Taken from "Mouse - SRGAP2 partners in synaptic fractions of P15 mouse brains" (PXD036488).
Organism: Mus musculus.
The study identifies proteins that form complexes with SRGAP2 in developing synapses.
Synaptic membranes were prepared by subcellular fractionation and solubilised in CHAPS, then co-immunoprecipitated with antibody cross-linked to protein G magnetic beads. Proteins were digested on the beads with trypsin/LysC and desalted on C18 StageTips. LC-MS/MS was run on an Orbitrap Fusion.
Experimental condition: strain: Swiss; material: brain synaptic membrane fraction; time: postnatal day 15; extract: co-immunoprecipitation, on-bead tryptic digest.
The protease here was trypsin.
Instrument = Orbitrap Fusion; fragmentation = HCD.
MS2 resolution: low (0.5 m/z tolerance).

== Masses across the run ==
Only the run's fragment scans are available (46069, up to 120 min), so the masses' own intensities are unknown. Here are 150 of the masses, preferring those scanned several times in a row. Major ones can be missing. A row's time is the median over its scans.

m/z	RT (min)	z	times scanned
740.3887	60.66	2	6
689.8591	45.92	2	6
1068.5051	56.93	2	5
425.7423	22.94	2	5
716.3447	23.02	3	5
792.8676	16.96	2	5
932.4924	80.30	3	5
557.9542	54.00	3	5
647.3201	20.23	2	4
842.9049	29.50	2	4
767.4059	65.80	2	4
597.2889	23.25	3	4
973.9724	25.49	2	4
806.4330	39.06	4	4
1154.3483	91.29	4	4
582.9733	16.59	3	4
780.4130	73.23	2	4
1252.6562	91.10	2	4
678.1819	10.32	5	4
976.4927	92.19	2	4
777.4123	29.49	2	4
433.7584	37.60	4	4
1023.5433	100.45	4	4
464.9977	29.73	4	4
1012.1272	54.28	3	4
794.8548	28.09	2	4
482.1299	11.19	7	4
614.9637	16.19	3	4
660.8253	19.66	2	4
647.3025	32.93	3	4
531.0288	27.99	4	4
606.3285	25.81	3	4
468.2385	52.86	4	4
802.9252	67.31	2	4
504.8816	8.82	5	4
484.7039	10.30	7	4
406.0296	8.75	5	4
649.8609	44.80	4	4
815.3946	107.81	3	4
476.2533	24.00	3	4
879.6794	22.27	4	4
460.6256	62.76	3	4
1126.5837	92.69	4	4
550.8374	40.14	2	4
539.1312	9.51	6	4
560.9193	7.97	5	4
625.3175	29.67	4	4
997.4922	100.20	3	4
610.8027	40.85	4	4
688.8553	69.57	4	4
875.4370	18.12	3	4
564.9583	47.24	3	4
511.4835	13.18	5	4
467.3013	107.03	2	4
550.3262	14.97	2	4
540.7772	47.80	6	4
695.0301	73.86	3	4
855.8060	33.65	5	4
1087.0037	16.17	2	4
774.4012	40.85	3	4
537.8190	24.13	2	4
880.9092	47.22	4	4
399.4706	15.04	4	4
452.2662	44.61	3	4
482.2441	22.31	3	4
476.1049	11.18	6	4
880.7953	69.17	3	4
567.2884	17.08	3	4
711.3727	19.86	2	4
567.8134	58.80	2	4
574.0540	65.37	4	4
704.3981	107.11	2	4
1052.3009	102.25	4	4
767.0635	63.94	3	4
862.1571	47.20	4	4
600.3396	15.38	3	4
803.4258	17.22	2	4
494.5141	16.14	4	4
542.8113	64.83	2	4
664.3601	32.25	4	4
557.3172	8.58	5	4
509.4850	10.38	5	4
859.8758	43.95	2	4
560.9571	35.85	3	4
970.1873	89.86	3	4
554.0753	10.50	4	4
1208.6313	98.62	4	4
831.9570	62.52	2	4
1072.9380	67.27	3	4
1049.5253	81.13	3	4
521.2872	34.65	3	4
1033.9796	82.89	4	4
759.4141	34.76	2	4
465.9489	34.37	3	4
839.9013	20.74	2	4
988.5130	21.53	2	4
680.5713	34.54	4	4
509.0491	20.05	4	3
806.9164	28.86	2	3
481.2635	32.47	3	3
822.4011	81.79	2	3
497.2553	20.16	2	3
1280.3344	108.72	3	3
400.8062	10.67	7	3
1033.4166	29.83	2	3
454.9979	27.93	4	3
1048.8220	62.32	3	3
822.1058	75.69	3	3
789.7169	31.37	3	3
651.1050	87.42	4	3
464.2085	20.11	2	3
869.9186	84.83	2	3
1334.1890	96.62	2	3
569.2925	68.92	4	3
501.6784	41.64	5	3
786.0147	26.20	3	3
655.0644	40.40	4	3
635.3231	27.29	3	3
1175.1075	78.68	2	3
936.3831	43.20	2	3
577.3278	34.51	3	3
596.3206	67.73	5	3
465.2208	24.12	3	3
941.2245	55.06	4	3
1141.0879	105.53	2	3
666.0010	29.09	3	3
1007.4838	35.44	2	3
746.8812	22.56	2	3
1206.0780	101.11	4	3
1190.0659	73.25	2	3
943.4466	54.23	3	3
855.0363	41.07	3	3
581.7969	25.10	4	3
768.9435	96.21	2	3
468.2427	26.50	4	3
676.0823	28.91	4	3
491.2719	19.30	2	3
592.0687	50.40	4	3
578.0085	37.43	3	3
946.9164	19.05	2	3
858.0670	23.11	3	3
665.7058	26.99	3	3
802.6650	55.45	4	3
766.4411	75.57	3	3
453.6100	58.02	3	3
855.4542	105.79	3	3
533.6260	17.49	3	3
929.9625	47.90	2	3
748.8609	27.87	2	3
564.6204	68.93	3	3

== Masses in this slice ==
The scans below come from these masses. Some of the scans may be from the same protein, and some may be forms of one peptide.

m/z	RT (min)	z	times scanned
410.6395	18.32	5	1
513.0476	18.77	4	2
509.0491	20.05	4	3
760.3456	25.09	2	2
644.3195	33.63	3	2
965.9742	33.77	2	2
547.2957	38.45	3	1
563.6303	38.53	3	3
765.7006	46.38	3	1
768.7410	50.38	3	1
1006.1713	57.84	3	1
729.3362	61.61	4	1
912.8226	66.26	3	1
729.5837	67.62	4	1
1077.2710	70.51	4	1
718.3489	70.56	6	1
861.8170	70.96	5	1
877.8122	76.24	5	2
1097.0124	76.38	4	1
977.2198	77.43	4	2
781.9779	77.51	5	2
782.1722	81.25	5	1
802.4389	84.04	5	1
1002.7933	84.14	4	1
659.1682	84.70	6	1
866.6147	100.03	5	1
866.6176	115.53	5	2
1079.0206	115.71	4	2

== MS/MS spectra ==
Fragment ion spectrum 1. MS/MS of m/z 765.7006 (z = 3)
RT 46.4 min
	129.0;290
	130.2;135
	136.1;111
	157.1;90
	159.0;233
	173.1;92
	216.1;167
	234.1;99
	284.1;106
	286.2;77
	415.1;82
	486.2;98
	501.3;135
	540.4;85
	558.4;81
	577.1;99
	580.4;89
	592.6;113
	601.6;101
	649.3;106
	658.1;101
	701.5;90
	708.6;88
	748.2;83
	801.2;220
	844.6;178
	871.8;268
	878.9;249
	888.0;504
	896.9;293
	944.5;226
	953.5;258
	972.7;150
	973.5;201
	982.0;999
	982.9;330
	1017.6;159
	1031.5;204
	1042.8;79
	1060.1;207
Candidates: {"AFRSDSHGLGSSLTDSSSLGVGAS": "99%"}
Protein: SLIT-ROBO Rho GTPase-activating protein 2 (Srgap2, Q91Z67)
Explained peaks:
mz,ion
159.0,y2-H2O
216.1,y3-H2O
234.1,y3
486.2,b9(2+)
540.4,b16(3+)
558.4,b11(2+)
577.1,b5
601.6,b12(2+)
801.2,b7 or b16-H2O(2+)
844.6,b17-H2O(2+)
888.0,b18-H2O(2+)
896.9,b18(2+)
944.5,b19-H2O(2+)
953.5,b19(2+) or b9-H2O
982.0,b20(2+)
1031.5,b21(2+)
1060.1,b22(2+)

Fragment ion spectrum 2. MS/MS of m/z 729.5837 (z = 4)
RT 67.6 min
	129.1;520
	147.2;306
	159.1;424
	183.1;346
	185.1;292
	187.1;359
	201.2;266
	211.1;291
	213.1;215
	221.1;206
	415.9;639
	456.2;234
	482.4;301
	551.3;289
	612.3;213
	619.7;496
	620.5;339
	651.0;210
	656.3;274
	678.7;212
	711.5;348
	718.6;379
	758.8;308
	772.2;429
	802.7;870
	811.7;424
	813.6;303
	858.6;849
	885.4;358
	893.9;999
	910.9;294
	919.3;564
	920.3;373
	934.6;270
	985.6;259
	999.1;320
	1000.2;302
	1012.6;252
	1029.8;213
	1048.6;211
Candidates: {"NAFERGEDPLAGDQN[Deamidated]DHDMDSIAGVLK": "55%", "NAFERGEDPLAGDQ[Deamidated]NDHDMDSIAGVLK": "25%", "N[Deamidated]AFERGEDPLAGDQNDHDMDSIAGVLK": "10%"}
Protein: SLIT-ROBO Rho GTPase-activating protein 2 (Srgap2, Q91Z67)
Explained peaks for the leading candidate:
mz,ion
129.1,y1-H2O
147.2,y1
651.0,y12(2+)
772.2,y14(2+)
802.7,y8
858.6,y16(2+)
893.9,y17(2+)
910.9,y25(3+)
919.3,b8
920.3,b8 13C
934.6,b17(2+) or y26(3+)
999.1,y19(2+)
1048.6,y10 or b19-H2O(2+)

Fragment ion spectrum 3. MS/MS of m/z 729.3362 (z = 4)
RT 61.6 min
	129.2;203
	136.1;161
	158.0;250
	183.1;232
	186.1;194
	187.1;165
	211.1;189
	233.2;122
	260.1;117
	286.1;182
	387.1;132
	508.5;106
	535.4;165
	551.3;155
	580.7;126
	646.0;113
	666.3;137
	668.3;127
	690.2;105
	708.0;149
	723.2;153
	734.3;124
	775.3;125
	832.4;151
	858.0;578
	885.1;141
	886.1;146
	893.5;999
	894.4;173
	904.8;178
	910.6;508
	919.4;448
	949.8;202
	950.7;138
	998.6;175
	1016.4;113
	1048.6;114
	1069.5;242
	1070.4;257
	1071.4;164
Candidates: {"NAFERGEDPLAGDQNDHDMDSIAGVLK": "90%"}
Protein: SLIT-ROBO Rho GTPase-activating protein 2 (Srgap2, Q91Z67)
Explained peaks:
mz,ion
129.2,y1-H2O
158.0,a2
186.1,b2
260.1,y2
666.3,y19(3+)
708.0,y13(2+)
858.0,y16(2+)
886.1,b25(3+)
893.5,y17(2+)
910.6,y25(3+)
919.4,b8
949.8,y18(2+)
998.6,y19(2+)
1016.4,b9
1048.6,y10

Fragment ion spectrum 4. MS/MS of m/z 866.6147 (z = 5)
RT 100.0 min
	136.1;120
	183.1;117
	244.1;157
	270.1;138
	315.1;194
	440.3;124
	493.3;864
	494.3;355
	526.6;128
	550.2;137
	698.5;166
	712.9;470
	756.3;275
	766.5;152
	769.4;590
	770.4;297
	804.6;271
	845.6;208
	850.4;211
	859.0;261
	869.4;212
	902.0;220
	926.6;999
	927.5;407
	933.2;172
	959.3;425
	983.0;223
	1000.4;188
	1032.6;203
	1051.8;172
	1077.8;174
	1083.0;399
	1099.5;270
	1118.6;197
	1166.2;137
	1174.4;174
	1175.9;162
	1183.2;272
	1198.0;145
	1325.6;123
Candidates: {"SFNNHRPMDPEVIAQDIEATM[Oxidation]NSALNELQELERQSSAK": "90%"}
Protein: SLIT-ROBO Rho GTPase-activating protein 2 (Srgap2, Q91Z67)
Explained peaks:
mz,ion
550.2,b9(2+)
712.9,b12(2+)
756.3,b6
766.5,y13(2+)
769.4,b13(2+)
902.0,y16(2+) or y24-H2O(3+)
926.6,b16(2+)
959.3,y17(2+)
983.0,b17(2+)
1032.6,y18(2+)
1077.8,y29(3+)
1083.0,y19(2+) or b19(2+)
1099.5,b9
1118.6,y20(2+)
1175.9,b31(3+) or y10
1183.2,y21(2+)
1198.0,b21-H2O(2+)
1325.6,b11

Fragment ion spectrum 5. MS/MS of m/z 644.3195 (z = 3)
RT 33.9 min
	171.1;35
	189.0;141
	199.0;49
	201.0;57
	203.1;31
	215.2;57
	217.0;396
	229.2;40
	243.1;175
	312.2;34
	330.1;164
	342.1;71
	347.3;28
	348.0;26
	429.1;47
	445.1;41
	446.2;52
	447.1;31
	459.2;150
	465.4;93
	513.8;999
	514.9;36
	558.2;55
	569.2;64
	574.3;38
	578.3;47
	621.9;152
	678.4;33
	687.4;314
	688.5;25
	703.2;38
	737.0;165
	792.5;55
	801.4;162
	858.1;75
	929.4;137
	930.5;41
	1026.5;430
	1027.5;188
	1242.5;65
Candidates: {"SEIEVMSEPPEEKVTAR": "99%"}
Protein: SLIT-ROBO Rho GTPase-activating protein 2 (Srgap2, Q91Z67)
Explained peaks:
mz,ion
189.0,a2
199.0,b2-H2O
217.0,b2
312.2,b3-H2O
330.1,b3
347.3,y3
429.1,y4-NH3
446.2,y4
459.2,b4
465.4,y8(2+)
513.8,y9(2+)
558.2,b5
569.2,y10-H2O(2+)
574.3,y5
578.3,y10(2+)
621.9,y11(2+)
678.4,y12-H2O(2+)
687.4,y12(2+)
703.2,y6
737.0,y13(2+)
801.4,y14(2+)
858.1,y15(2+)
929.4,y8
930.5,y8 13C
1026.5,y9
1027.5,y9 13C
1242.5,y11

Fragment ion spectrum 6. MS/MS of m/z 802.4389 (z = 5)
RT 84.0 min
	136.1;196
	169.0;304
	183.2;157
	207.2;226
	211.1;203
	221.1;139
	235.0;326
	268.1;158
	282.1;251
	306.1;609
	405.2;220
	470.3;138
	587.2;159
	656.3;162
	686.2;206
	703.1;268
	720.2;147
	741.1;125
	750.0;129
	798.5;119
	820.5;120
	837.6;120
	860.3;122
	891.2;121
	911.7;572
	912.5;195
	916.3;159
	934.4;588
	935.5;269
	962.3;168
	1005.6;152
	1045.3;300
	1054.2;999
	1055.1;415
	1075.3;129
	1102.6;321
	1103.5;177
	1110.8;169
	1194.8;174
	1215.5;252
Candidates: {"SFAVPAIPPPGPPLYDPALPSTPLLSQQALNHHIHSVK with an M+1 precursor": "90%"}
Protein: Neogenin (Neo1, P97798)
Explained peaks:
mz,ion
136.1,immonium Y
207.2,a2
235.0,b2
306.1,b3
405.2,b4
470.3,y4
686.2,b7
720.2,y6
741.1,y20(3+) or y13-H2O(2+)
750.0,y13(2+)
911.7,y16(2+)
962.3,y17(2+)
1005.6,y18(2+)
1045.3,y19-H2O(2+)
1054.2,y19(2+)
1110.8,y20(2+)
1194.8,y22(2+)

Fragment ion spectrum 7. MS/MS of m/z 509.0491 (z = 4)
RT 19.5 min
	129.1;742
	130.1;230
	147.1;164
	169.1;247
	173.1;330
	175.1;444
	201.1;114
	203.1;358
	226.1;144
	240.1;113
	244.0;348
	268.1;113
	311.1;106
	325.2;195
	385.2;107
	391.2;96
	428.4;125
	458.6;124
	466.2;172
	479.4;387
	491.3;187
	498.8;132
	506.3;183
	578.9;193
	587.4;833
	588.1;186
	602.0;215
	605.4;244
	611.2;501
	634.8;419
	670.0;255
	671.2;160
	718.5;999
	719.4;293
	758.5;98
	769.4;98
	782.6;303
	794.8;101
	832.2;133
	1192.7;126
Candidates: {"MAAPVKPPATRPKPTVFPK": "98%"}
Protein: SLIT-ROBO Rho GTPase-activating protein 2 (Srgap2, Q91Z67)
Explained peaks:
mz,ion
129.1,y1-H2O
147.1,y1
175.1,a2
203.1,b2
226.1,y2-H2O
244.0,y2
391.2,y3
479.4,y13(3+)
587.4,y16(3+)
611.2,y17(3+)
634.8,y18(3+)
670.0,y12(2+)
718.5,y13(2+)
782.6,y14(2+)
832.2,y15(2+)

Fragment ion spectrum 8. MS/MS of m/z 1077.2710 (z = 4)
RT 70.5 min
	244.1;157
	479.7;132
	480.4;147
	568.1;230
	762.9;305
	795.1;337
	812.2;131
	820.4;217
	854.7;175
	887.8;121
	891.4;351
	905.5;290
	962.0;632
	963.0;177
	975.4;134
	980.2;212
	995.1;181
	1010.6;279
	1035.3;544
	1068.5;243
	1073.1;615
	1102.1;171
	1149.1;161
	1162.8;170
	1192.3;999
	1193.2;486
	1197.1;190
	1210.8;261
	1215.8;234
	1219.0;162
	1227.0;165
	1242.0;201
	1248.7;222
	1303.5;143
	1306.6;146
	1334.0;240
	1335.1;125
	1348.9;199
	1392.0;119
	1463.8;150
Candidates: {"ASDDWWEGRHNGIDGLIPHQYIVVQDTEDGVVERSSPK with an M+1 precursor": "90%"}
Protein: SLIT-ROBO Rho GTPase-activating protein 2 (Srgap2, Q91Z67)
Explained peaks:
mz,ion
244.1,y2
479.7,y9(2+)
762.9,b13(2+) or y20(3+)
795.1,y21(3+)
820.4,b14(2+)
854.7,b22(3+)
887.8,b23(3+)
905.5,b16(2+)
962.0,b17(2+)
1010.6,b18(2+)
1035.3,b27(3+)
1068.5,y29(3+)
1192.3,y21(2+)
1215.8,b21-H2O(2+)
1248.7,y22(2+)
1303.5,y12
1306.6,y34(3+)
1334.0,y24(2+)

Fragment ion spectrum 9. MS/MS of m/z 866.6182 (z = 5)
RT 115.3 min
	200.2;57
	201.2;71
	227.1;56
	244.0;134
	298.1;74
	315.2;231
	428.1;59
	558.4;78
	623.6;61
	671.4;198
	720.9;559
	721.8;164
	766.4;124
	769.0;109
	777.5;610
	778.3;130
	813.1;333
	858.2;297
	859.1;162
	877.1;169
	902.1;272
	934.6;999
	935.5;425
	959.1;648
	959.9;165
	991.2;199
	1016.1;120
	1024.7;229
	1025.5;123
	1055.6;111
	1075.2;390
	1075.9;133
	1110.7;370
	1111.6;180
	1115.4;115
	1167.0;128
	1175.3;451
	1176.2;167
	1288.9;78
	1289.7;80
Candidates: {"SFNNHRPM[Oxidation]DPEVIAQDIEATMNSALNELQELERQSSAK": "90%"}
Protein: SLIT-ROBO Rho GTPase-activating protein 2 (Srgap2, Q91Z67)
Explained peaks:
mz,ion
200.2,y2-H2O
201.2,y2-NH3
558.4,b9(2+)
671.4,b11(2+)
720.9,b12(2+)
766.4,y13(2+)
777.5,b13(2+)
813.1,b14(2+)
877.1,b15(2+)
902.1,y16(2+)
934.6,b16(2+)
959.1,y17(2+)
991.2,b17(2+) or y27-H2O(3+)
1024.7,y18(2+)
1055.6,b18(2+)
1075.2,y19(2+)
1110.7,y20(2+)
1115.4,b9
1175.3,y21(2+)
1288.9,y11

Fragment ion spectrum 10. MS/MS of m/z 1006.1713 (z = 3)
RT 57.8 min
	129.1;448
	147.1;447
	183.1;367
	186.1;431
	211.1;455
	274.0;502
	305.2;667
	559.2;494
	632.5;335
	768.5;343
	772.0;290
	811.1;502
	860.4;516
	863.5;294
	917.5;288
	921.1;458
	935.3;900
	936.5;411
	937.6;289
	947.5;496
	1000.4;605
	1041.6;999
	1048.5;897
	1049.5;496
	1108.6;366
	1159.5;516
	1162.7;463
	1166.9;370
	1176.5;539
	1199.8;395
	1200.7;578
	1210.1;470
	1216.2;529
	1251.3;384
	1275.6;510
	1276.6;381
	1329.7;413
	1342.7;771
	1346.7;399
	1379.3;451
Candidates: {"GAGFPSTPVGKSPMVEQAVQTSSVDNLNAK": "90%"}
Protein: Protein LSM14 homolog B (Lsm14b, Q8CGC4)
Explained peaks:
mz,ion
129.1,b2 or y1-H2O
147.1,y1
186.1,b3
559.2,y5
772.0,b16(2+)
860.4,y8
917.5,y17(2+)
921.1,b19(2+)
947.5,y9
1000.4,precursor-H2O(3+)
1048.5,y10
1049.5,y10 13C
1176.5,y11
1275.6,y12
1276.6,y12 13C
1342.7,y26(2+)
1346.7,y13

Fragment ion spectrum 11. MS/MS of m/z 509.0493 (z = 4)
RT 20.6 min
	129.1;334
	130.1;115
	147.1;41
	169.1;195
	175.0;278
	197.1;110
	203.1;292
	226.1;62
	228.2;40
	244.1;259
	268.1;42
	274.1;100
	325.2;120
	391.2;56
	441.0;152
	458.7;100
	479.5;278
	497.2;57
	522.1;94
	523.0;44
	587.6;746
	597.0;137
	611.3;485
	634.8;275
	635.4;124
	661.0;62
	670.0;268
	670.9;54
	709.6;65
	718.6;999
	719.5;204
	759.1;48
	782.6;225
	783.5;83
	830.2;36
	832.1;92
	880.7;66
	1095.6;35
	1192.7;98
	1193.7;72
Same precursor as scan 7. Recurring here: scan 7's y12(2+), y13(2+), y13(3+), y14(2+), y15(2+), y16(3+), y17(3+) and y18(3+).
Candidates: {"MAAPVKPPATRPKPTVFPK": "98%"}
Protein: SLIT-ROBO Rho GTPase-activating protein 2 (Srgap2, Q91Z67)
Explained peaks:
mz,ion
129.1,y1-H2O
147.1,y1
175.0,a2
203.1,b2
226.1,y2-H2O
244.1,y2
274.1,b3
391.2,y3
479.5,y13(3+)
522.1,y14(3+)
587.6,y16(3+)
611.3,y17(3+)
634.8,y18(3+)
661.0,y12-H2O(2+)
670.0,y12(2+)
709.6,y13-H2O(2+)
718.6,y13(2+)
782.6,y14(2+)
832.1,y15(2+)
880.7,y16(2+)

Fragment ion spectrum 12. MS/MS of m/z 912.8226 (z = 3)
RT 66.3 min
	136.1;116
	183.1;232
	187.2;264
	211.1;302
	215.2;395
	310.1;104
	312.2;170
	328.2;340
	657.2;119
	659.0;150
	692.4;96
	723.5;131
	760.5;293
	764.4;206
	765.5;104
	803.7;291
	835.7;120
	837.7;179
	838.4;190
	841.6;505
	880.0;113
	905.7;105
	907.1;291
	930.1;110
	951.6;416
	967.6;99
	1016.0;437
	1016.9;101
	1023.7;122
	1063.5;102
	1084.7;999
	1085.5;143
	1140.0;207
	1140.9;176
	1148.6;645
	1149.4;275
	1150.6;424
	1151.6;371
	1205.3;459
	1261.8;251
Candidates: {"TIIIQHENIFPNPRELEGPIYSR": "90%"}
Protein: SLIT-ROBO Rho GTPase-activating protein 2 (Srgap2, Q91Z67)
Explained peaks:
mz,ion
136.1,immonium Y
187.2,a2
215.2,b2
310.1,b3-H2O
328.2,b3
659.0,y11(2+)
692.4,y6
723.5,y18(3+)
764.4,y13(2+)
837.7,b14(2+)
838.4,y14(2+)
841.6,y21(3+)
907.1,precursor-H2O(3+)
951.6,y16(2+)
1016.0,y17(2+)
1063.5,y9
1084.7,y18(2+)
1148.6,y19(2+)
1205.3,y20(2+)
1261.8,y21(2+)

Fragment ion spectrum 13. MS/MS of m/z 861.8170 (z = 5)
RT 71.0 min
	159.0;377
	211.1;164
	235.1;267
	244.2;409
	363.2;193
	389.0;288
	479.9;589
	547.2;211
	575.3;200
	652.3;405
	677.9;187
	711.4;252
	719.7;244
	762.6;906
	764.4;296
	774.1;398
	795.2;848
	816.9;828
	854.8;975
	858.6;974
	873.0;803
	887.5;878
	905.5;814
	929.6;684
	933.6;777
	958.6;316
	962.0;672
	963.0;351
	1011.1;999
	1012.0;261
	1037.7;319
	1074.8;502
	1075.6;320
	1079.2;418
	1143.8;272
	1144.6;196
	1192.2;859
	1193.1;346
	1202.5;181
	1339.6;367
Candidates: {"ASDDWWEGRHNGIDGLIPHQYIVVQDTEDGVVERSSPK": "99%"}
Protein: SLIT-ROBO Rho GTPase-activating protein 2 (Srgap2, Q91Z67)
Explained peaks:
mz,ion
244.2,y2
389.0,b4
479.9,y9(2+)
547.2,a5
575.3,b5
652.3,y12(2+)
677.9,b11(2+)
711.4,y19-H2O(3+) or y19-NH3(3+)
719.7,b19(3+)
774.1,y14(2+)
795.2,y21(3+)
816.9,b21(3+)
858.6,precursor-H2O(5+)
873.0,y16(2+)
887.5,b23(3+)
905.5,b16(2+)
929.6,y17(2+)
958.6,y9
962.0,b17(2+)
1079.2,b19(2+)
1143.8,y20(2+)
1192.2,y21(2+)
1202.5,y11

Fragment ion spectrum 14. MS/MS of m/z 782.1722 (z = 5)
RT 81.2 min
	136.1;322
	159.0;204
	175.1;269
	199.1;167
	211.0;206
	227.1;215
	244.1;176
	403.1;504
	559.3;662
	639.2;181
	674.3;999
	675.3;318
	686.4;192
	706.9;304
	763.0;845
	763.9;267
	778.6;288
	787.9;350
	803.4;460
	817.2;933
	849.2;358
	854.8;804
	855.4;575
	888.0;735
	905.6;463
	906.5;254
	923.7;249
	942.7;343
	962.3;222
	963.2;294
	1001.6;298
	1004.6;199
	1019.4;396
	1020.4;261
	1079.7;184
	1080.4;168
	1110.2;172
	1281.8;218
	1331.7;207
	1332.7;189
Candidates: {"ASDDWWEGRHN[Deamidated]GIDGLIPHQYIVVQDTEDGVVER": "80%"}
Protein: SLIT-ROBO Rho GTPase-activating protein 2 (Srgap2, Q91Z67), if the peptide is right
Explained peaks:
mz,ion
136.1,immonium Y
175.1,y1
403.1,y3
559.3,y5
674.3,y6
675.3,y6 13C
706.9,b12(2+)
763.0,b20(3+)
778.6,precursor-H2O(5+)
803.4,y7
817.2,b21(3+)
854.8,b22(3+)
888.0,b23(3+)
962.3,b17(2+)
1019.4,y9
1020.4,y9 13C
1079.7,b19(2+)
1281.8,b22(2+)

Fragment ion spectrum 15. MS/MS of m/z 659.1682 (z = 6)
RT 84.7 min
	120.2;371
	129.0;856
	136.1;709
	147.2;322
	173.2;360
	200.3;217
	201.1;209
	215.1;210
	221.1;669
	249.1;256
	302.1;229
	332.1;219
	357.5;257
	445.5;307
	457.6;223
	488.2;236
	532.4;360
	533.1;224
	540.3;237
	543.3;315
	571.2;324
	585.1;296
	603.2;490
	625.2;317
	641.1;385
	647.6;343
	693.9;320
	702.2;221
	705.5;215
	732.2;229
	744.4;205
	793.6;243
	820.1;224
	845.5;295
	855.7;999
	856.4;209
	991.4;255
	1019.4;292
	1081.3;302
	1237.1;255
Candidates: no reliable match

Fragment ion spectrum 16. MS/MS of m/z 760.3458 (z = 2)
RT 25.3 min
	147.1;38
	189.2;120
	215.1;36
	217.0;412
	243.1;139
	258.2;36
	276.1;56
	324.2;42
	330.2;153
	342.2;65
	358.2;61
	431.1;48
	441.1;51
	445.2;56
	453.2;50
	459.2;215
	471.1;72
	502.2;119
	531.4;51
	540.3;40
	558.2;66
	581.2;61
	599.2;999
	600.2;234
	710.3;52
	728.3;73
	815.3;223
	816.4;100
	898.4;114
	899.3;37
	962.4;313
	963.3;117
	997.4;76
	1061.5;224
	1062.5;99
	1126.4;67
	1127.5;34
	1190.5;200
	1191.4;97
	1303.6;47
Relative to scan 5, the neutral mass is about 411.26 Da lighter. Recurring here: scan 5's b2, b3, b4 and b5. Shifted by that mass, divided by the ion's charge: scan 5's y13(2+) to 531.4 (y9(2+) here).
Candidates: {"SEIEVM[Oxidation]SEPPEEK": "99%"}
Protein: SLIT-ROBO Rho GTPase-activating protein 2 (Srgap2, Q91Z67)
Explained peaks:
mz,ion
147.1,y1
189.2,a2
217.0,b2
258.2,y2-H2O
276.1,y2
330.2,b3
431.1,a4
441.1,b4-H2O
459.2,b4
502.2,y4
531.4,y9(2+)
540.3,b5-H2O
558.2,b5
581.2,y5-H2O
599.2,y5
600.2,y5 13C
710.3,y6-H2O
728.3,y6
815.3,y7
816.4,y7 13C
962.4,y8
963.3,y8 13C
1061.5,y9
1062.5,y9 13C
1190.5,y10
1191.4,y10 13C
1303.6,y11

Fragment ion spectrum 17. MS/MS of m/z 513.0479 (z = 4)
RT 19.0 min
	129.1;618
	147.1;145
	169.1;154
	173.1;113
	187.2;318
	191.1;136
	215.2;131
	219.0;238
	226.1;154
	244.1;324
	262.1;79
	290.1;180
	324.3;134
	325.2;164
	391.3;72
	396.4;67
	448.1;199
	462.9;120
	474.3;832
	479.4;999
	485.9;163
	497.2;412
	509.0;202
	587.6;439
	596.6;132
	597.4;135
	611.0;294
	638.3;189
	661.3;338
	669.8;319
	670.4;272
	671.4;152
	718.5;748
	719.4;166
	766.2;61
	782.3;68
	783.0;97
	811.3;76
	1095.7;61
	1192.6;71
Compared with scan 11, the neutral mass is about 15.99 Da heavier. Recurring here: that scan's y2, y3, y12(2+), y13(2+), y13(3+), y14(2+), y16(3+) and y17(3+). Shifted by that mass: that scan's b2 to 219.0, b3 to 290.1.
Candidates: {"M[Oxidation]AAPVKPPATRPKPTVFPK": "90%"}
Protein: SLIT-ROBO Rho GTPase-activating protein 2 (Srgap2, Q91Z67)
Explained peaks:
mz,ion
129.1,y1-H2O
147.1,y1
191.1,a2
219.0,b2
226.1,y2-H2O
244.1,y2
262.1,a3
290.1,b3
391.3,y3
479.4,y13(3+)
587.6,y16(3+)
611.0,y17(3+)
669.8,y12(2+)
718.5,y13(2+)
782.3,y14(2+)

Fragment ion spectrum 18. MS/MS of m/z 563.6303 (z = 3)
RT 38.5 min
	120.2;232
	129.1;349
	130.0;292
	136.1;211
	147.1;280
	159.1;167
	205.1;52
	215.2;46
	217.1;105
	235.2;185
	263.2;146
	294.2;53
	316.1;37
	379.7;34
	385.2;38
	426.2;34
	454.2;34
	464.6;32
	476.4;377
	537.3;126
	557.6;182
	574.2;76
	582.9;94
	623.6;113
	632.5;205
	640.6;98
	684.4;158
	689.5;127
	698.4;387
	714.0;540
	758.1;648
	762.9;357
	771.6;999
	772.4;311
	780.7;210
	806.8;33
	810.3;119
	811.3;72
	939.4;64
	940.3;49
Candidates: {"FDYVGRTARELSFK": "99%"}
Protein: SLIT-ROBO Rho GTPase-activating protein 2 (Srgap2, Q91Z67)
Explained peaks:
mz,ion
120.2,immonium F
129.1,y1-H2O
136.1,immonium Y
147.1,y1
235.2,a2
263.2,b2
294.2,y2
426.2,b3
476.4,y8(2+)
557.6,precursor-H2O(3+)
582.9,y10(2+)
623.6,y11-H2O(2+) or y5
632.5,y11(2+)
689.5,b12-H2O(2+)
698.4,b12(2+)
714.0,y12(2+)
771.6,y13(2+)

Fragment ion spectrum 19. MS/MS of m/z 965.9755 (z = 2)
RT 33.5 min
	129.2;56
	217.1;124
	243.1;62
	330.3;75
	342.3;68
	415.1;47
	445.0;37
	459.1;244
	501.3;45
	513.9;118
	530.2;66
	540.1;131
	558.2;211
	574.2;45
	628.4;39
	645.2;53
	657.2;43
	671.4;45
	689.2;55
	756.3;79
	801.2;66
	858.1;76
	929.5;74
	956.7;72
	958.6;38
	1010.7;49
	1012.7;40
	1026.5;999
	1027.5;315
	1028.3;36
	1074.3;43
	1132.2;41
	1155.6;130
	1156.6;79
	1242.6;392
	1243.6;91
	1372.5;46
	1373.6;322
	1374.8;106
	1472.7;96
Same neutral mass as scan 5, in a different charge state and at about the same time. The peaks in common include scan 5's b5, y5, y8, y9, y9(2+), y11, y14(2+) and y15(2+).
Candidates: {"SEIEVMSEPPEEKVTAR": "99%"}
Protein: SLIT-ROBO Rho GTPase-activating protein 2 (Srgap2, Q91Z67)
Explained peaks:
mz,ion
217.1,b2
459.1,b4
513.9,y9(2+)
530.2,a5
540.1,b5-H2O
558.2,b5
574.2,y5
671.4,b6-H2O
689.2,b6
801.2,y14(2+)
858.1,y15(2+)
929.5,y8
1026.5,y9
1027.5,y9 13C
1155.6,y10
1156.6,y10 13C
1242.6,y11
1243.6,y11 13C
1373.6,y12
1374.8,y12 13C
1472.7,y13

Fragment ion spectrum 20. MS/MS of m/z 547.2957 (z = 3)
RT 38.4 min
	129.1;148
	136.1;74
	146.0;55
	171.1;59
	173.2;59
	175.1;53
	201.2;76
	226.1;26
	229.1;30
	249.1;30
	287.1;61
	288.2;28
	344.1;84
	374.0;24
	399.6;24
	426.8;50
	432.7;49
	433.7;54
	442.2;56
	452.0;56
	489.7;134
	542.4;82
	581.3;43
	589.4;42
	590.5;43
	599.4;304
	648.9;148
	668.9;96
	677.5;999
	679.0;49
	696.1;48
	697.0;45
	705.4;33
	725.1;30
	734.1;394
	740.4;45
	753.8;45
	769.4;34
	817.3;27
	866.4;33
Candidates: {"[Acetyl]-MIGVNSIHSSAGRLR": "99%"}
Protein: Isoform 2 of PH and SEC7 domain-containing protein 1 (Psd, Q5DTT2-2)
Explained peaks:
mz,ion
146.0,a1
175.1,y1
287.1,b2
344.1,b3
374.0,y7(2+)
442.2,y8(2+)
489.7,y14(3+) or y9-H2O(2+)
542.4,y10(2+)
599.4,y11(2+)
648.9,y12(2+)
677.5,y13(2+)
734.1,y14(2+)

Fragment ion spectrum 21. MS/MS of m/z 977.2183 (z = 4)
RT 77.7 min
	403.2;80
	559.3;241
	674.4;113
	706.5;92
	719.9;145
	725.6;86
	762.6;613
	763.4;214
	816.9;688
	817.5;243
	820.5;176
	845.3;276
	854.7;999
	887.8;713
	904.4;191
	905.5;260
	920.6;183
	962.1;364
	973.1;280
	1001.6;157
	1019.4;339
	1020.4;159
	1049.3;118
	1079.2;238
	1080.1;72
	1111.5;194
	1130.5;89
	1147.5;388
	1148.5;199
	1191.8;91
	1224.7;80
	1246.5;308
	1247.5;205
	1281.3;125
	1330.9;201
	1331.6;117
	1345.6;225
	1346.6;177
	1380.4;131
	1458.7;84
Relative to scan 13, the neutral mass is about 399.20 Da lighter. Recurring here: that scan's b16(2+), b17(2+), b19(2+), b19(3+), b21(3+) and b23(3+). Shifted by that mass: that scan's y9 to 559.3 (y5 here).
Candidates: {"ASDDWWEGRHNGIDGLIPHQYIVVQDTEDGVVER": "90%"}
Protein: SLIT-ROBO Rho GTPase-activating protein 2 (Srgap2, Q91Z67)
Explained peaks:
mz,ion
403.2,y3
559.3,y5
674.4,y6
706.5,b12(2+)
719.9,b19(3+)
762.6,b20(3+) or b13(2+)
816.9,b21(3+)
820.5,b14(2+)
854.7,b22(3+)
887.8,b23(3+)
904.4,y8
905.5,b16(2+)
920.6,b24(3+)
962.1,b17(2+)
973.1,precursor-H2O(4+)
1001.6,b18-H2O(2+) or b26(3+)
1019.4,y9
1020.4,y9 13C
1049.3,y18(2+) or y28(3+)
1079.2,b19(2+)
1111.5,y29(3+)
1130.5,y10-NH3
1147.5,y10
1148.5,y10 13C
1191.8,y21(2+)
1224.7,b21(2+)
1246.5,y11
1247.5,y11 13C
1281.3,b22(2+)
1330.9,b23(2+)
1345.6,y12
1346.6,y12 13C
1380.4,b24(2+)
1458.7,y13

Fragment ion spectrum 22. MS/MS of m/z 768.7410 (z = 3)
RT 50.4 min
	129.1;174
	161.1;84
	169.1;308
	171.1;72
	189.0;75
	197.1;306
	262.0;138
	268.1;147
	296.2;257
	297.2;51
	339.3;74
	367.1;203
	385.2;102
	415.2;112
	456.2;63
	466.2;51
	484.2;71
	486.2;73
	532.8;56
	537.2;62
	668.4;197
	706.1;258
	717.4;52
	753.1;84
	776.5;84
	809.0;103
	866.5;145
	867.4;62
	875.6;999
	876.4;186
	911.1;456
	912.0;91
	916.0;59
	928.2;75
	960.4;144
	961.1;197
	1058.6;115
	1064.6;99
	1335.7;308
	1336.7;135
Candidates: {"TSPVVAPTSEPSSPLHTQLLKD": "90%"}
Protein: SLIT-ROBO Rho GTPase-activating protein 2 (Srgap2, Q91Z67)
Explained peaks:
mz,ion
161.1,a2
171.1,b2-H2O
189.0,b2
262.0,y2
268.1,b3-H2O
367.1,b4-H2O
385.2,b4
456.2,a5
466.2,b5-H2O
484.2,b5
532.8,y9(2+)
537.2,b6-H2O
668.4,y12(2+)
706.1,y20(3+)
717.4,y6
753.1,b8
776.5,y14(2+)
866.5,y16-H2O(2+)
875.6,y16(2+)
911.1,y17(2+)
960.4,y18(2+)
1058.6,y20(2+)
1064.6,y9
1335.7,y12
1336.7,y12 13C

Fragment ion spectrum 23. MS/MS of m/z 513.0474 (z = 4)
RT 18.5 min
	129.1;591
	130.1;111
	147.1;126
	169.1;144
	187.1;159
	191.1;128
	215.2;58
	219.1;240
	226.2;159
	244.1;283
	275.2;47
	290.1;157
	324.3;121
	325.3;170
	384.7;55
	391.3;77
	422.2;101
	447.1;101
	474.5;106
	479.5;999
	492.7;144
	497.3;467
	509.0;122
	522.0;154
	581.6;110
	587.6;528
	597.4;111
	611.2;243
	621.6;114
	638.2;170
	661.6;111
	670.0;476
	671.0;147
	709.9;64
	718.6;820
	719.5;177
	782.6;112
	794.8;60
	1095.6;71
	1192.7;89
Same precursor as scan 17. Shared peaks include that scan's y2, y3, y12(2+), y13(2+), y13(3+), y14(2+), y16(3+) and y17(3+).
Candidates: {"M[Oxidation]AAPVKPPATRPKPTVFPK": "99%"}
Protein: SLIT-ROBO Rho GTPase-activating protein 2 (Srgap2, Q91Z67)
Explained peaks:
mz,ion
129.1,y1-H2O
147.1,y1
191.1,a2
219.1,b2
226.2,y2-H2O
244.1,y2
290.1,b3
391.3,y3
447.1,y12(3+)
479.5,y13(3+)
587.6,y16(3+)
597.4,b6-NH3
611.2,y17(3+)
621.6,y11(2+)
670.0,y12(2+)
718.6,y13(2+)
782.6,y14(2+)

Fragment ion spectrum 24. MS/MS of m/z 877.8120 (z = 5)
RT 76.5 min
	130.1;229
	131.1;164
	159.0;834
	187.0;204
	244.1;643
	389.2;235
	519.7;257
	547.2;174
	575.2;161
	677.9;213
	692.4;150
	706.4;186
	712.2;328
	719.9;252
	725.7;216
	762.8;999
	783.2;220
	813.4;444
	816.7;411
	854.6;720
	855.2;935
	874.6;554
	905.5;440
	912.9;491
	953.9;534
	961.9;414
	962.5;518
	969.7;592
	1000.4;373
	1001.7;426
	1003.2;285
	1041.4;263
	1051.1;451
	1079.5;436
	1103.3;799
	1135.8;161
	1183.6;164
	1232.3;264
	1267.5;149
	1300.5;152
Compared with scan 13, this peptide measures about 79.97 Da heavier. Recurring here: that scan's b4, b5, b11(2+), b16(2+), b17(2+), b19(3+), b21(3+) and y2. Moved by the same mass, divided by the ion's charge: scan 13's y9(2+) to 519.7, y12(2+) to 692.4, y16(2+) to 912.9, y17(2+) to 969.7, y20(2+) to 1183.6.
Candidates: {"ASDDWWEGRHNGIDGLIPHQYIVVQDTEDGVVERSS[Phospho]PK": "75%", "ASDDWWEGRHNGIDGLIPHQYIVVQDTEDGVVERS[Phospho]SPK": "20%"}
Protein: SLIT-ROBO Rho GTPase-activating protein 2 (Srgap2, Q91Z67)
Explained peaks for the leading candidate:
mz,ion
130.1,y1-NH3
244.1,y2
389.2,b4
519.7,y9(2+)
547.2,a5
575.2,b5
677.9,b11(2+)
692.4,y12(2+)
706.4,b12(2+)
719.9,b19(3+)
762.8,b13(2+)
783.2,y6
816.7,b21(3+)
854.6,b22(3+)
905.5,b16(2+)
912.9,y16(2+)
961.9,b17(2+)
969.7,y17(2+)
1001.7,b26(3+)
1051.1,y18(2+)
1103.3,b9
1135.8,b30(3+)
1183.6,y20(2+)
1232.3,y21(2+)
1300.5,y34-H3PO4(3+)

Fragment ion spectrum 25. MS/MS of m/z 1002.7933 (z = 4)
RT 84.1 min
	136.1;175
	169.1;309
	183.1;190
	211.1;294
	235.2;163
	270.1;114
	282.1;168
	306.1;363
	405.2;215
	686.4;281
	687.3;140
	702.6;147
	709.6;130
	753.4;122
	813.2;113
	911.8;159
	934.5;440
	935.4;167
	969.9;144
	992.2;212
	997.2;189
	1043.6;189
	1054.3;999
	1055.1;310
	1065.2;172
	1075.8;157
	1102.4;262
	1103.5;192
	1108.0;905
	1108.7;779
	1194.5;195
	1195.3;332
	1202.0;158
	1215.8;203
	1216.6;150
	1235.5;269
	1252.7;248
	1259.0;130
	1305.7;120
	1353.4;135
Candidates: {"SFAVPAIPPPGPPLYDPALPSTPLLSQQALNHHIHSVK with an M+1 precursor": "50%", "SFAVPAIPPPGPPLYDPALPSTPLLSQQALN[Deamidated]HHIHSVK": "15%", "SFAVPAIPPPGPPLYDPALPSTPLLSQQ[Deamidated]ALNHHIHSVK": "10%", "SFAVPAIPPPGPPLYDPALPSTPLLSQ[Deamidated]QALNHHIHSVK": "10%"}
Protein: Neogenin (Neo1, P97798)
Explained peaks for the leading candidate:
mz,ion
136.1,immonium Y
235.2,b2
306.1,b3
405.2,b4
686.4,b7
687.3,b7 13C
911.8,y16(2+)
992.2,y27(3+)
1054.3,y19(2+)
1075.8,y30(3+)
1108.0,y31(3+)
1194.5,y22(2+)
1202.0,y34(3+)

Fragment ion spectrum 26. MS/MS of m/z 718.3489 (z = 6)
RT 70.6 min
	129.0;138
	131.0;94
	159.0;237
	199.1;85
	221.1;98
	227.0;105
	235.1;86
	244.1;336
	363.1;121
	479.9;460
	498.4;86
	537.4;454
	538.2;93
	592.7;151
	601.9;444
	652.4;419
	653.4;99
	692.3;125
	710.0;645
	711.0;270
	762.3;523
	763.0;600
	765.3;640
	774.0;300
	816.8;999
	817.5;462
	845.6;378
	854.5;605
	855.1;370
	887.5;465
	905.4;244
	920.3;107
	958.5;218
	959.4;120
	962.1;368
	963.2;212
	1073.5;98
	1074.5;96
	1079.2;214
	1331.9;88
Same neutral mass as scan 13, at another charge and at about the same time. Recurring here: scan 13's b19(2+), b21(3+), b23(3+), y2, y9, y9(2+), y12(2+) and y14(2+).
Candidates: {"ASDDWWEGRHNGIDGLIPHQYIVVQDTEDGVVERSSPK": "90%"}
Protein: SLIT-ROBO Rho GTPase-activating protein 2 (Srgap2, Q91Z67)
Explained peaks:
mz,ion
129.0,y1-H2O
131.0,a2
227.0,y2-NH3
244.1,y2
479.9,y9(2+)
537.4,y10(2+)
601.9,y11(2+)
652.4,y12(2+)
710.0,y13(2+)
762.3,b20(3+)
763.0,b13(2+) or y20(3+)
774.0,y14(2+)
816.8,b21(3+)
854.5,b22(3+)
887.5,b23(3+)
905.4,b16(2+)
958.5,y9
959.4,y9 13C
962.1,b17(2+)
1073.5,y10
1079.2,b19(2+)

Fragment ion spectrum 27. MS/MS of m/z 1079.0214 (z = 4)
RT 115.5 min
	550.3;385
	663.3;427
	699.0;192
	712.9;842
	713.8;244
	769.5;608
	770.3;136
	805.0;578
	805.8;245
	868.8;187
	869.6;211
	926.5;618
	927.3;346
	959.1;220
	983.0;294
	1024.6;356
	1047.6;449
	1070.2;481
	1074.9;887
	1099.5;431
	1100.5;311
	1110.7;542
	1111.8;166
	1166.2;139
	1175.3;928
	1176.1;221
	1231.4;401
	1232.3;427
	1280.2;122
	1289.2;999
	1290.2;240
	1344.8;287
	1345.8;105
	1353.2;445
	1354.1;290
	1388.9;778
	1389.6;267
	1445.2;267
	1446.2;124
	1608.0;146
Against scan 4, the neutral mass is about 15.98 Da lighter. Shared peaks include scan 4's b9, b9(2+), b12(2+), b13(2+), b16(2+), b17(2+) and y17(2+). Moved by the same mass, divided by the ion's charge: scan 4's y18(2+) to 1024.6.
Candidates: {"SFNNHRPMDPEVIAQDIEATMNSALNELQELERQSSAK": "90%"}
Protein: SLIT-ROBO Rho GTPase-activating protein 2 (Srgap2, Q91Z67)
Explained peaks:
mz,ion
550.3,b9(2+)
663.3,b11(2+)
712.9,b12(2+)
769.5,b13(2+)
805.0,b14(2+) or y7
868.8,b15(2+)
926.5,b16(2+)
959.1,y17(2+)
983.0,b17(2+)
1024.6,y18(2+)
1047.6,y9 or b18(2+)
1074.9,y19(2+)
1099.5,b9
1100.5,b9 13C
1110.7,y20(2+) or y30(3+)
1166.2,y21-H2O(2+) or y21-NH3(2+)
1175.3,y10 or y21(2+)
1231.4,y22(2+)
1280.2,y23-H2O(2+)
1289.2,y23(2+)
1353.2,y24(2+)
1388.9,y25(2+)
1389.6,b37(3+)
1445.2,y26(2+)
1608.0,y29(2+)

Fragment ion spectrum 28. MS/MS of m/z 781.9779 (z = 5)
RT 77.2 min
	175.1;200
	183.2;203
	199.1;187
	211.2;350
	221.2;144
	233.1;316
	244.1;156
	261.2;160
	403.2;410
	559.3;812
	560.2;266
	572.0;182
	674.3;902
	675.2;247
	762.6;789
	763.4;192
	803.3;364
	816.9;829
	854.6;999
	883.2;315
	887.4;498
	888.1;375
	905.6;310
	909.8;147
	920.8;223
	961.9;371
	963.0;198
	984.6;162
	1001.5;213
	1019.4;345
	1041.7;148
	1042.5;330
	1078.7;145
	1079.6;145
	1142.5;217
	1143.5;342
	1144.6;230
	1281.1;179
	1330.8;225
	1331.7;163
The same neutral mass as scan 21, at another charge and at about the same time. The peaks in common include that scan's b22(2+), b22(3+), b23(2+), b24(3+), y3, y5, y6 and y9.
Candidates: {"ASDDWWEGRHNGIDGLIPHQYIVVQDTEDGVVER": "90%"}
Protein: SLIT-ROBO Rho GTPase-activating protein 2 (Srgap2, Q91Z67)
Explained peaks:
mz,ion
175.1,y1
403.2,y3
559.3,y5
560.2,y5 13C
674.3,y6
675.2,y6 13C
762.6,b20(3+) or b13(2+)
803.3,y7
816.9,b21(3+)
854.6,b22(3+)
887.4,b23(3+) or y8-NH3
905.6,b16(2+)
920.8,b24(3+)
961.9,b17(2+)
1019.4,y9
1143.5,b20(2+)
1281.1,b22(2+)
1330.8,b23(2+)

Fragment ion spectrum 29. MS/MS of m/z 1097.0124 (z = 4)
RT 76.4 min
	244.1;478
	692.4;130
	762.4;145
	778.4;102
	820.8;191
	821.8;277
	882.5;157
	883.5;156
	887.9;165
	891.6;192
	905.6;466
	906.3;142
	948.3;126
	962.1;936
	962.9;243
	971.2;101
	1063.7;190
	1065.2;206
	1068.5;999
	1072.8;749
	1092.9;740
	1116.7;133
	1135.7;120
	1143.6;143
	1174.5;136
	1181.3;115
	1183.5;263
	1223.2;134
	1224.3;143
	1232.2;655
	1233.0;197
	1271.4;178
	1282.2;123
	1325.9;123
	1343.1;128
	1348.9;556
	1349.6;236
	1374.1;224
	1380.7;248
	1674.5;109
Compared with scan 26, this peptide measures about 79.97 Da heavier. Recurring here: scan 26's b16(2+), b17(2+) and y2. Shifted by that mass, divided by the ion's charge: that scan's y12(2+) to 692.4.
Candidates: {"ASDDWWEGRHNGIDGLIPHQYIVVQDTEDGVVERSS[Phospho]PK": "70%", "ASDDWWEGRHNGIDGLIPHQYIVVQDTEDGVVERS[Phospho]SPK": "15%"}
Protein: SLIT-ROBO Rho GTPase-activating protein 2 (Srgap2, Q91Z67)
Explained peaks for the leading candidate:
mz,ion
244.1,y2
692.4,y12(2+)
820.8,b14(2+)
821.8,y21(3+)
882.5,y7
905.6,b16(2+)
962.1,b17(2+)
1072.8,precursor-H3PO4(4+)
1092.9,precursor-H2O(4+)
1116.7,b29(3+)
1135.7,b30(3+) or y10-H2O
1174.5,y20-H2O(2+)
1183.5,y20(2+) or y21-H3PO4(2+)
1223.2,y21-H2O(2+)
1232.2,y21(2+)
1325.9,b35(3+)
1348.9,b36-H3PO4(3+)
1374.1,y24(2+)
1674.5,b29(2+)

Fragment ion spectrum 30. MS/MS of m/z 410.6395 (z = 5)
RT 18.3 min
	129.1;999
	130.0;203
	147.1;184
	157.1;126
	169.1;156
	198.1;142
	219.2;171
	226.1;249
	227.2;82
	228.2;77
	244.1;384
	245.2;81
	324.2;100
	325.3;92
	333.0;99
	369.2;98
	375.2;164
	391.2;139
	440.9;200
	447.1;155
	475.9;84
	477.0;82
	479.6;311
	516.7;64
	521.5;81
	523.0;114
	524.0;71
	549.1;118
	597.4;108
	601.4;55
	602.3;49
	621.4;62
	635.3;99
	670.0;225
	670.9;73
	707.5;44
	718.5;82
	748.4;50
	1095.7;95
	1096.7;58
The same neutral mass as scan 23, in a different charge state and at about the same time. Recurring here: that scan's y1, y2, y3, y11(2+), y12(2+), y12(3+), y13(2+) and y13(3+).
Candidates: {"M[Oxidation]AAPVKPPATRPKPTVFPK": "99%"}
Protein: SLIT-ROBO Rho GTPase-activating protein 2 (Srgap2, Q91Z67)
Explained peaks:
mz,ion
129.1,y1-H2O
147.1,y1
219.2,b2
226.1,y2-H2O
244.1,y2
369.2,b4-H2O
391.2,y3
447.1,y12(3+)
479.6,y13(3+)
597.4,b6-NH3
621.4,y11(2+)
670.0,y12(2+)
718.5,y13(2+)

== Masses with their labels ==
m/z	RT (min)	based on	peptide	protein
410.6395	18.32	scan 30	M[Oxidation]AAPVKPPATRPKPTVFPK	Srgap2
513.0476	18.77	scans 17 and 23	M[Oxidation]AAPVKPPATRPKPTVFPK	Srgap2
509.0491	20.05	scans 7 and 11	MAAPVKPPATRPKPTVFPK	Srgap2
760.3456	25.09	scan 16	SEIEVM[Oxidation]SEPPEEK	Srgap2
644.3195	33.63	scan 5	SEIEVMSEPPEEKVTAR	Srgap2
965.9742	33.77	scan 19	SEIEVMSEPPEEKVTAR	Srgap2
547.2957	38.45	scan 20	[Acetyl]-MIGVNSIHSSAGRLR	Psd
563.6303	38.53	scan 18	FDYVGRTARELSFK	Srgap2
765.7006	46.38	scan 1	AFRSDSHGLGSSLTDSSSLGVGAS	Srgap2
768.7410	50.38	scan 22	TSPVVAPTSEPSSPLHTQLLKD	Srgap2
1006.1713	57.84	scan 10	GAGFPSTPVGKSPMVEQAVQTSSVDNLNAK	Lsm14b
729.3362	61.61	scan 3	NAFERGEDPLAGDQNDHDMDSIAGVLK	Srgap2
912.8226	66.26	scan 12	TIIIQHENIFPNPRELEGPIYSR	Srgap2
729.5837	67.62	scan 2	NAFERGEDPLAGDQN[Deamidated]DHDMDSIAGVLK (site uncertain)	Srgap2
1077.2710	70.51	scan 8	ASDDWWEGRHNGIDGLIPHQYIVVQDTEDGVVERSSPK with an M+1 precursor	Srgap2
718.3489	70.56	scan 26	ASDDWWEGRHNGIDGLIPHQYIVVQDTEDGVVERSSPK	Srgap2
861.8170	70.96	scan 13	ASDDWWEGRHNGIDGLIPHQYIVVQDTEDGVVERSSPK	Srgap2
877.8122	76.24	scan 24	ASDDWWEGRHNGIDGLIPHQYIVVQDTEDGVVERSS[Phospho]PK (site uncertain)	Srgap2
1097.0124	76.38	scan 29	ASDDWWEGRHNGIDGLIPHQYIVVQDTEDGVVERSS[Phospho]PK (site uncertain)	Srgap2
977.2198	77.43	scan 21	ASDDWWEGRHNGIDGLIPHQYIVVQDTEDGVVER	Srgap2
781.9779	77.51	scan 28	ASDDWWEGRHNGIDGLIPHQYIVVQDTEDGVVER	Srgap2
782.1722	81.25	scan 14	ASDDWWEGRHN[Deamidated]GIDGLIPHQYIVVQDTEDGVVER (uncertain)	Srgap2, if the peptide is right
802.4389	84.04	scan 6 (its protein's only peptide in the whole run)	SFAVPAIPPPGPPLYDPALPSTPLLSQQALNHHIHSVK with an M+1 precursor	Neo1 (rests on one peptide)
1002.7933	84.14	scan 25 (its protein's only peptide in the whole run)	SFAVPAIPPPGPPLYDPALPSTPLLSQQALNHHIHSVK with an M+1 precursor (modification uncertain)	Neo1 (rests on one peptide)
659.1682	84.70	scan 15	unassigned	-
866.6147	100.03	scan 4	SFNNHRPMDPEVIAQDIEATM[Oxidation]NSALNELQELERQSSAK	Srgap2
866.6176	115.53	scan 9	SFNNHRPM[Oxidation]DPEVIAQDIEATMNSALNELQELERQSSAK	Srgap2
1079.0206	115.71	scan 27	SFNNHRPMDPEVIAQDIEATMNSALNELQELERQSSAK	Srgap2

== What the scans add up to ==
- Scans 1, 2, 3, 4, 5, 7, 8, 9, 11, 12, 13, 16, 17, 18, 19, 21, 22, 23, 24, 26, 27, 28, 29 and 30: 11 peptides of SLIT-ROBO Rho GTPase-activating protein 2 (Srgap2, Q91Z67). These scans cover residues 540-566, 670-692, 737-750, 761-815, 849-872, 930-967, 982-1003 and 1030-1048 of its 1071 residues. Scan 14 may belong here too.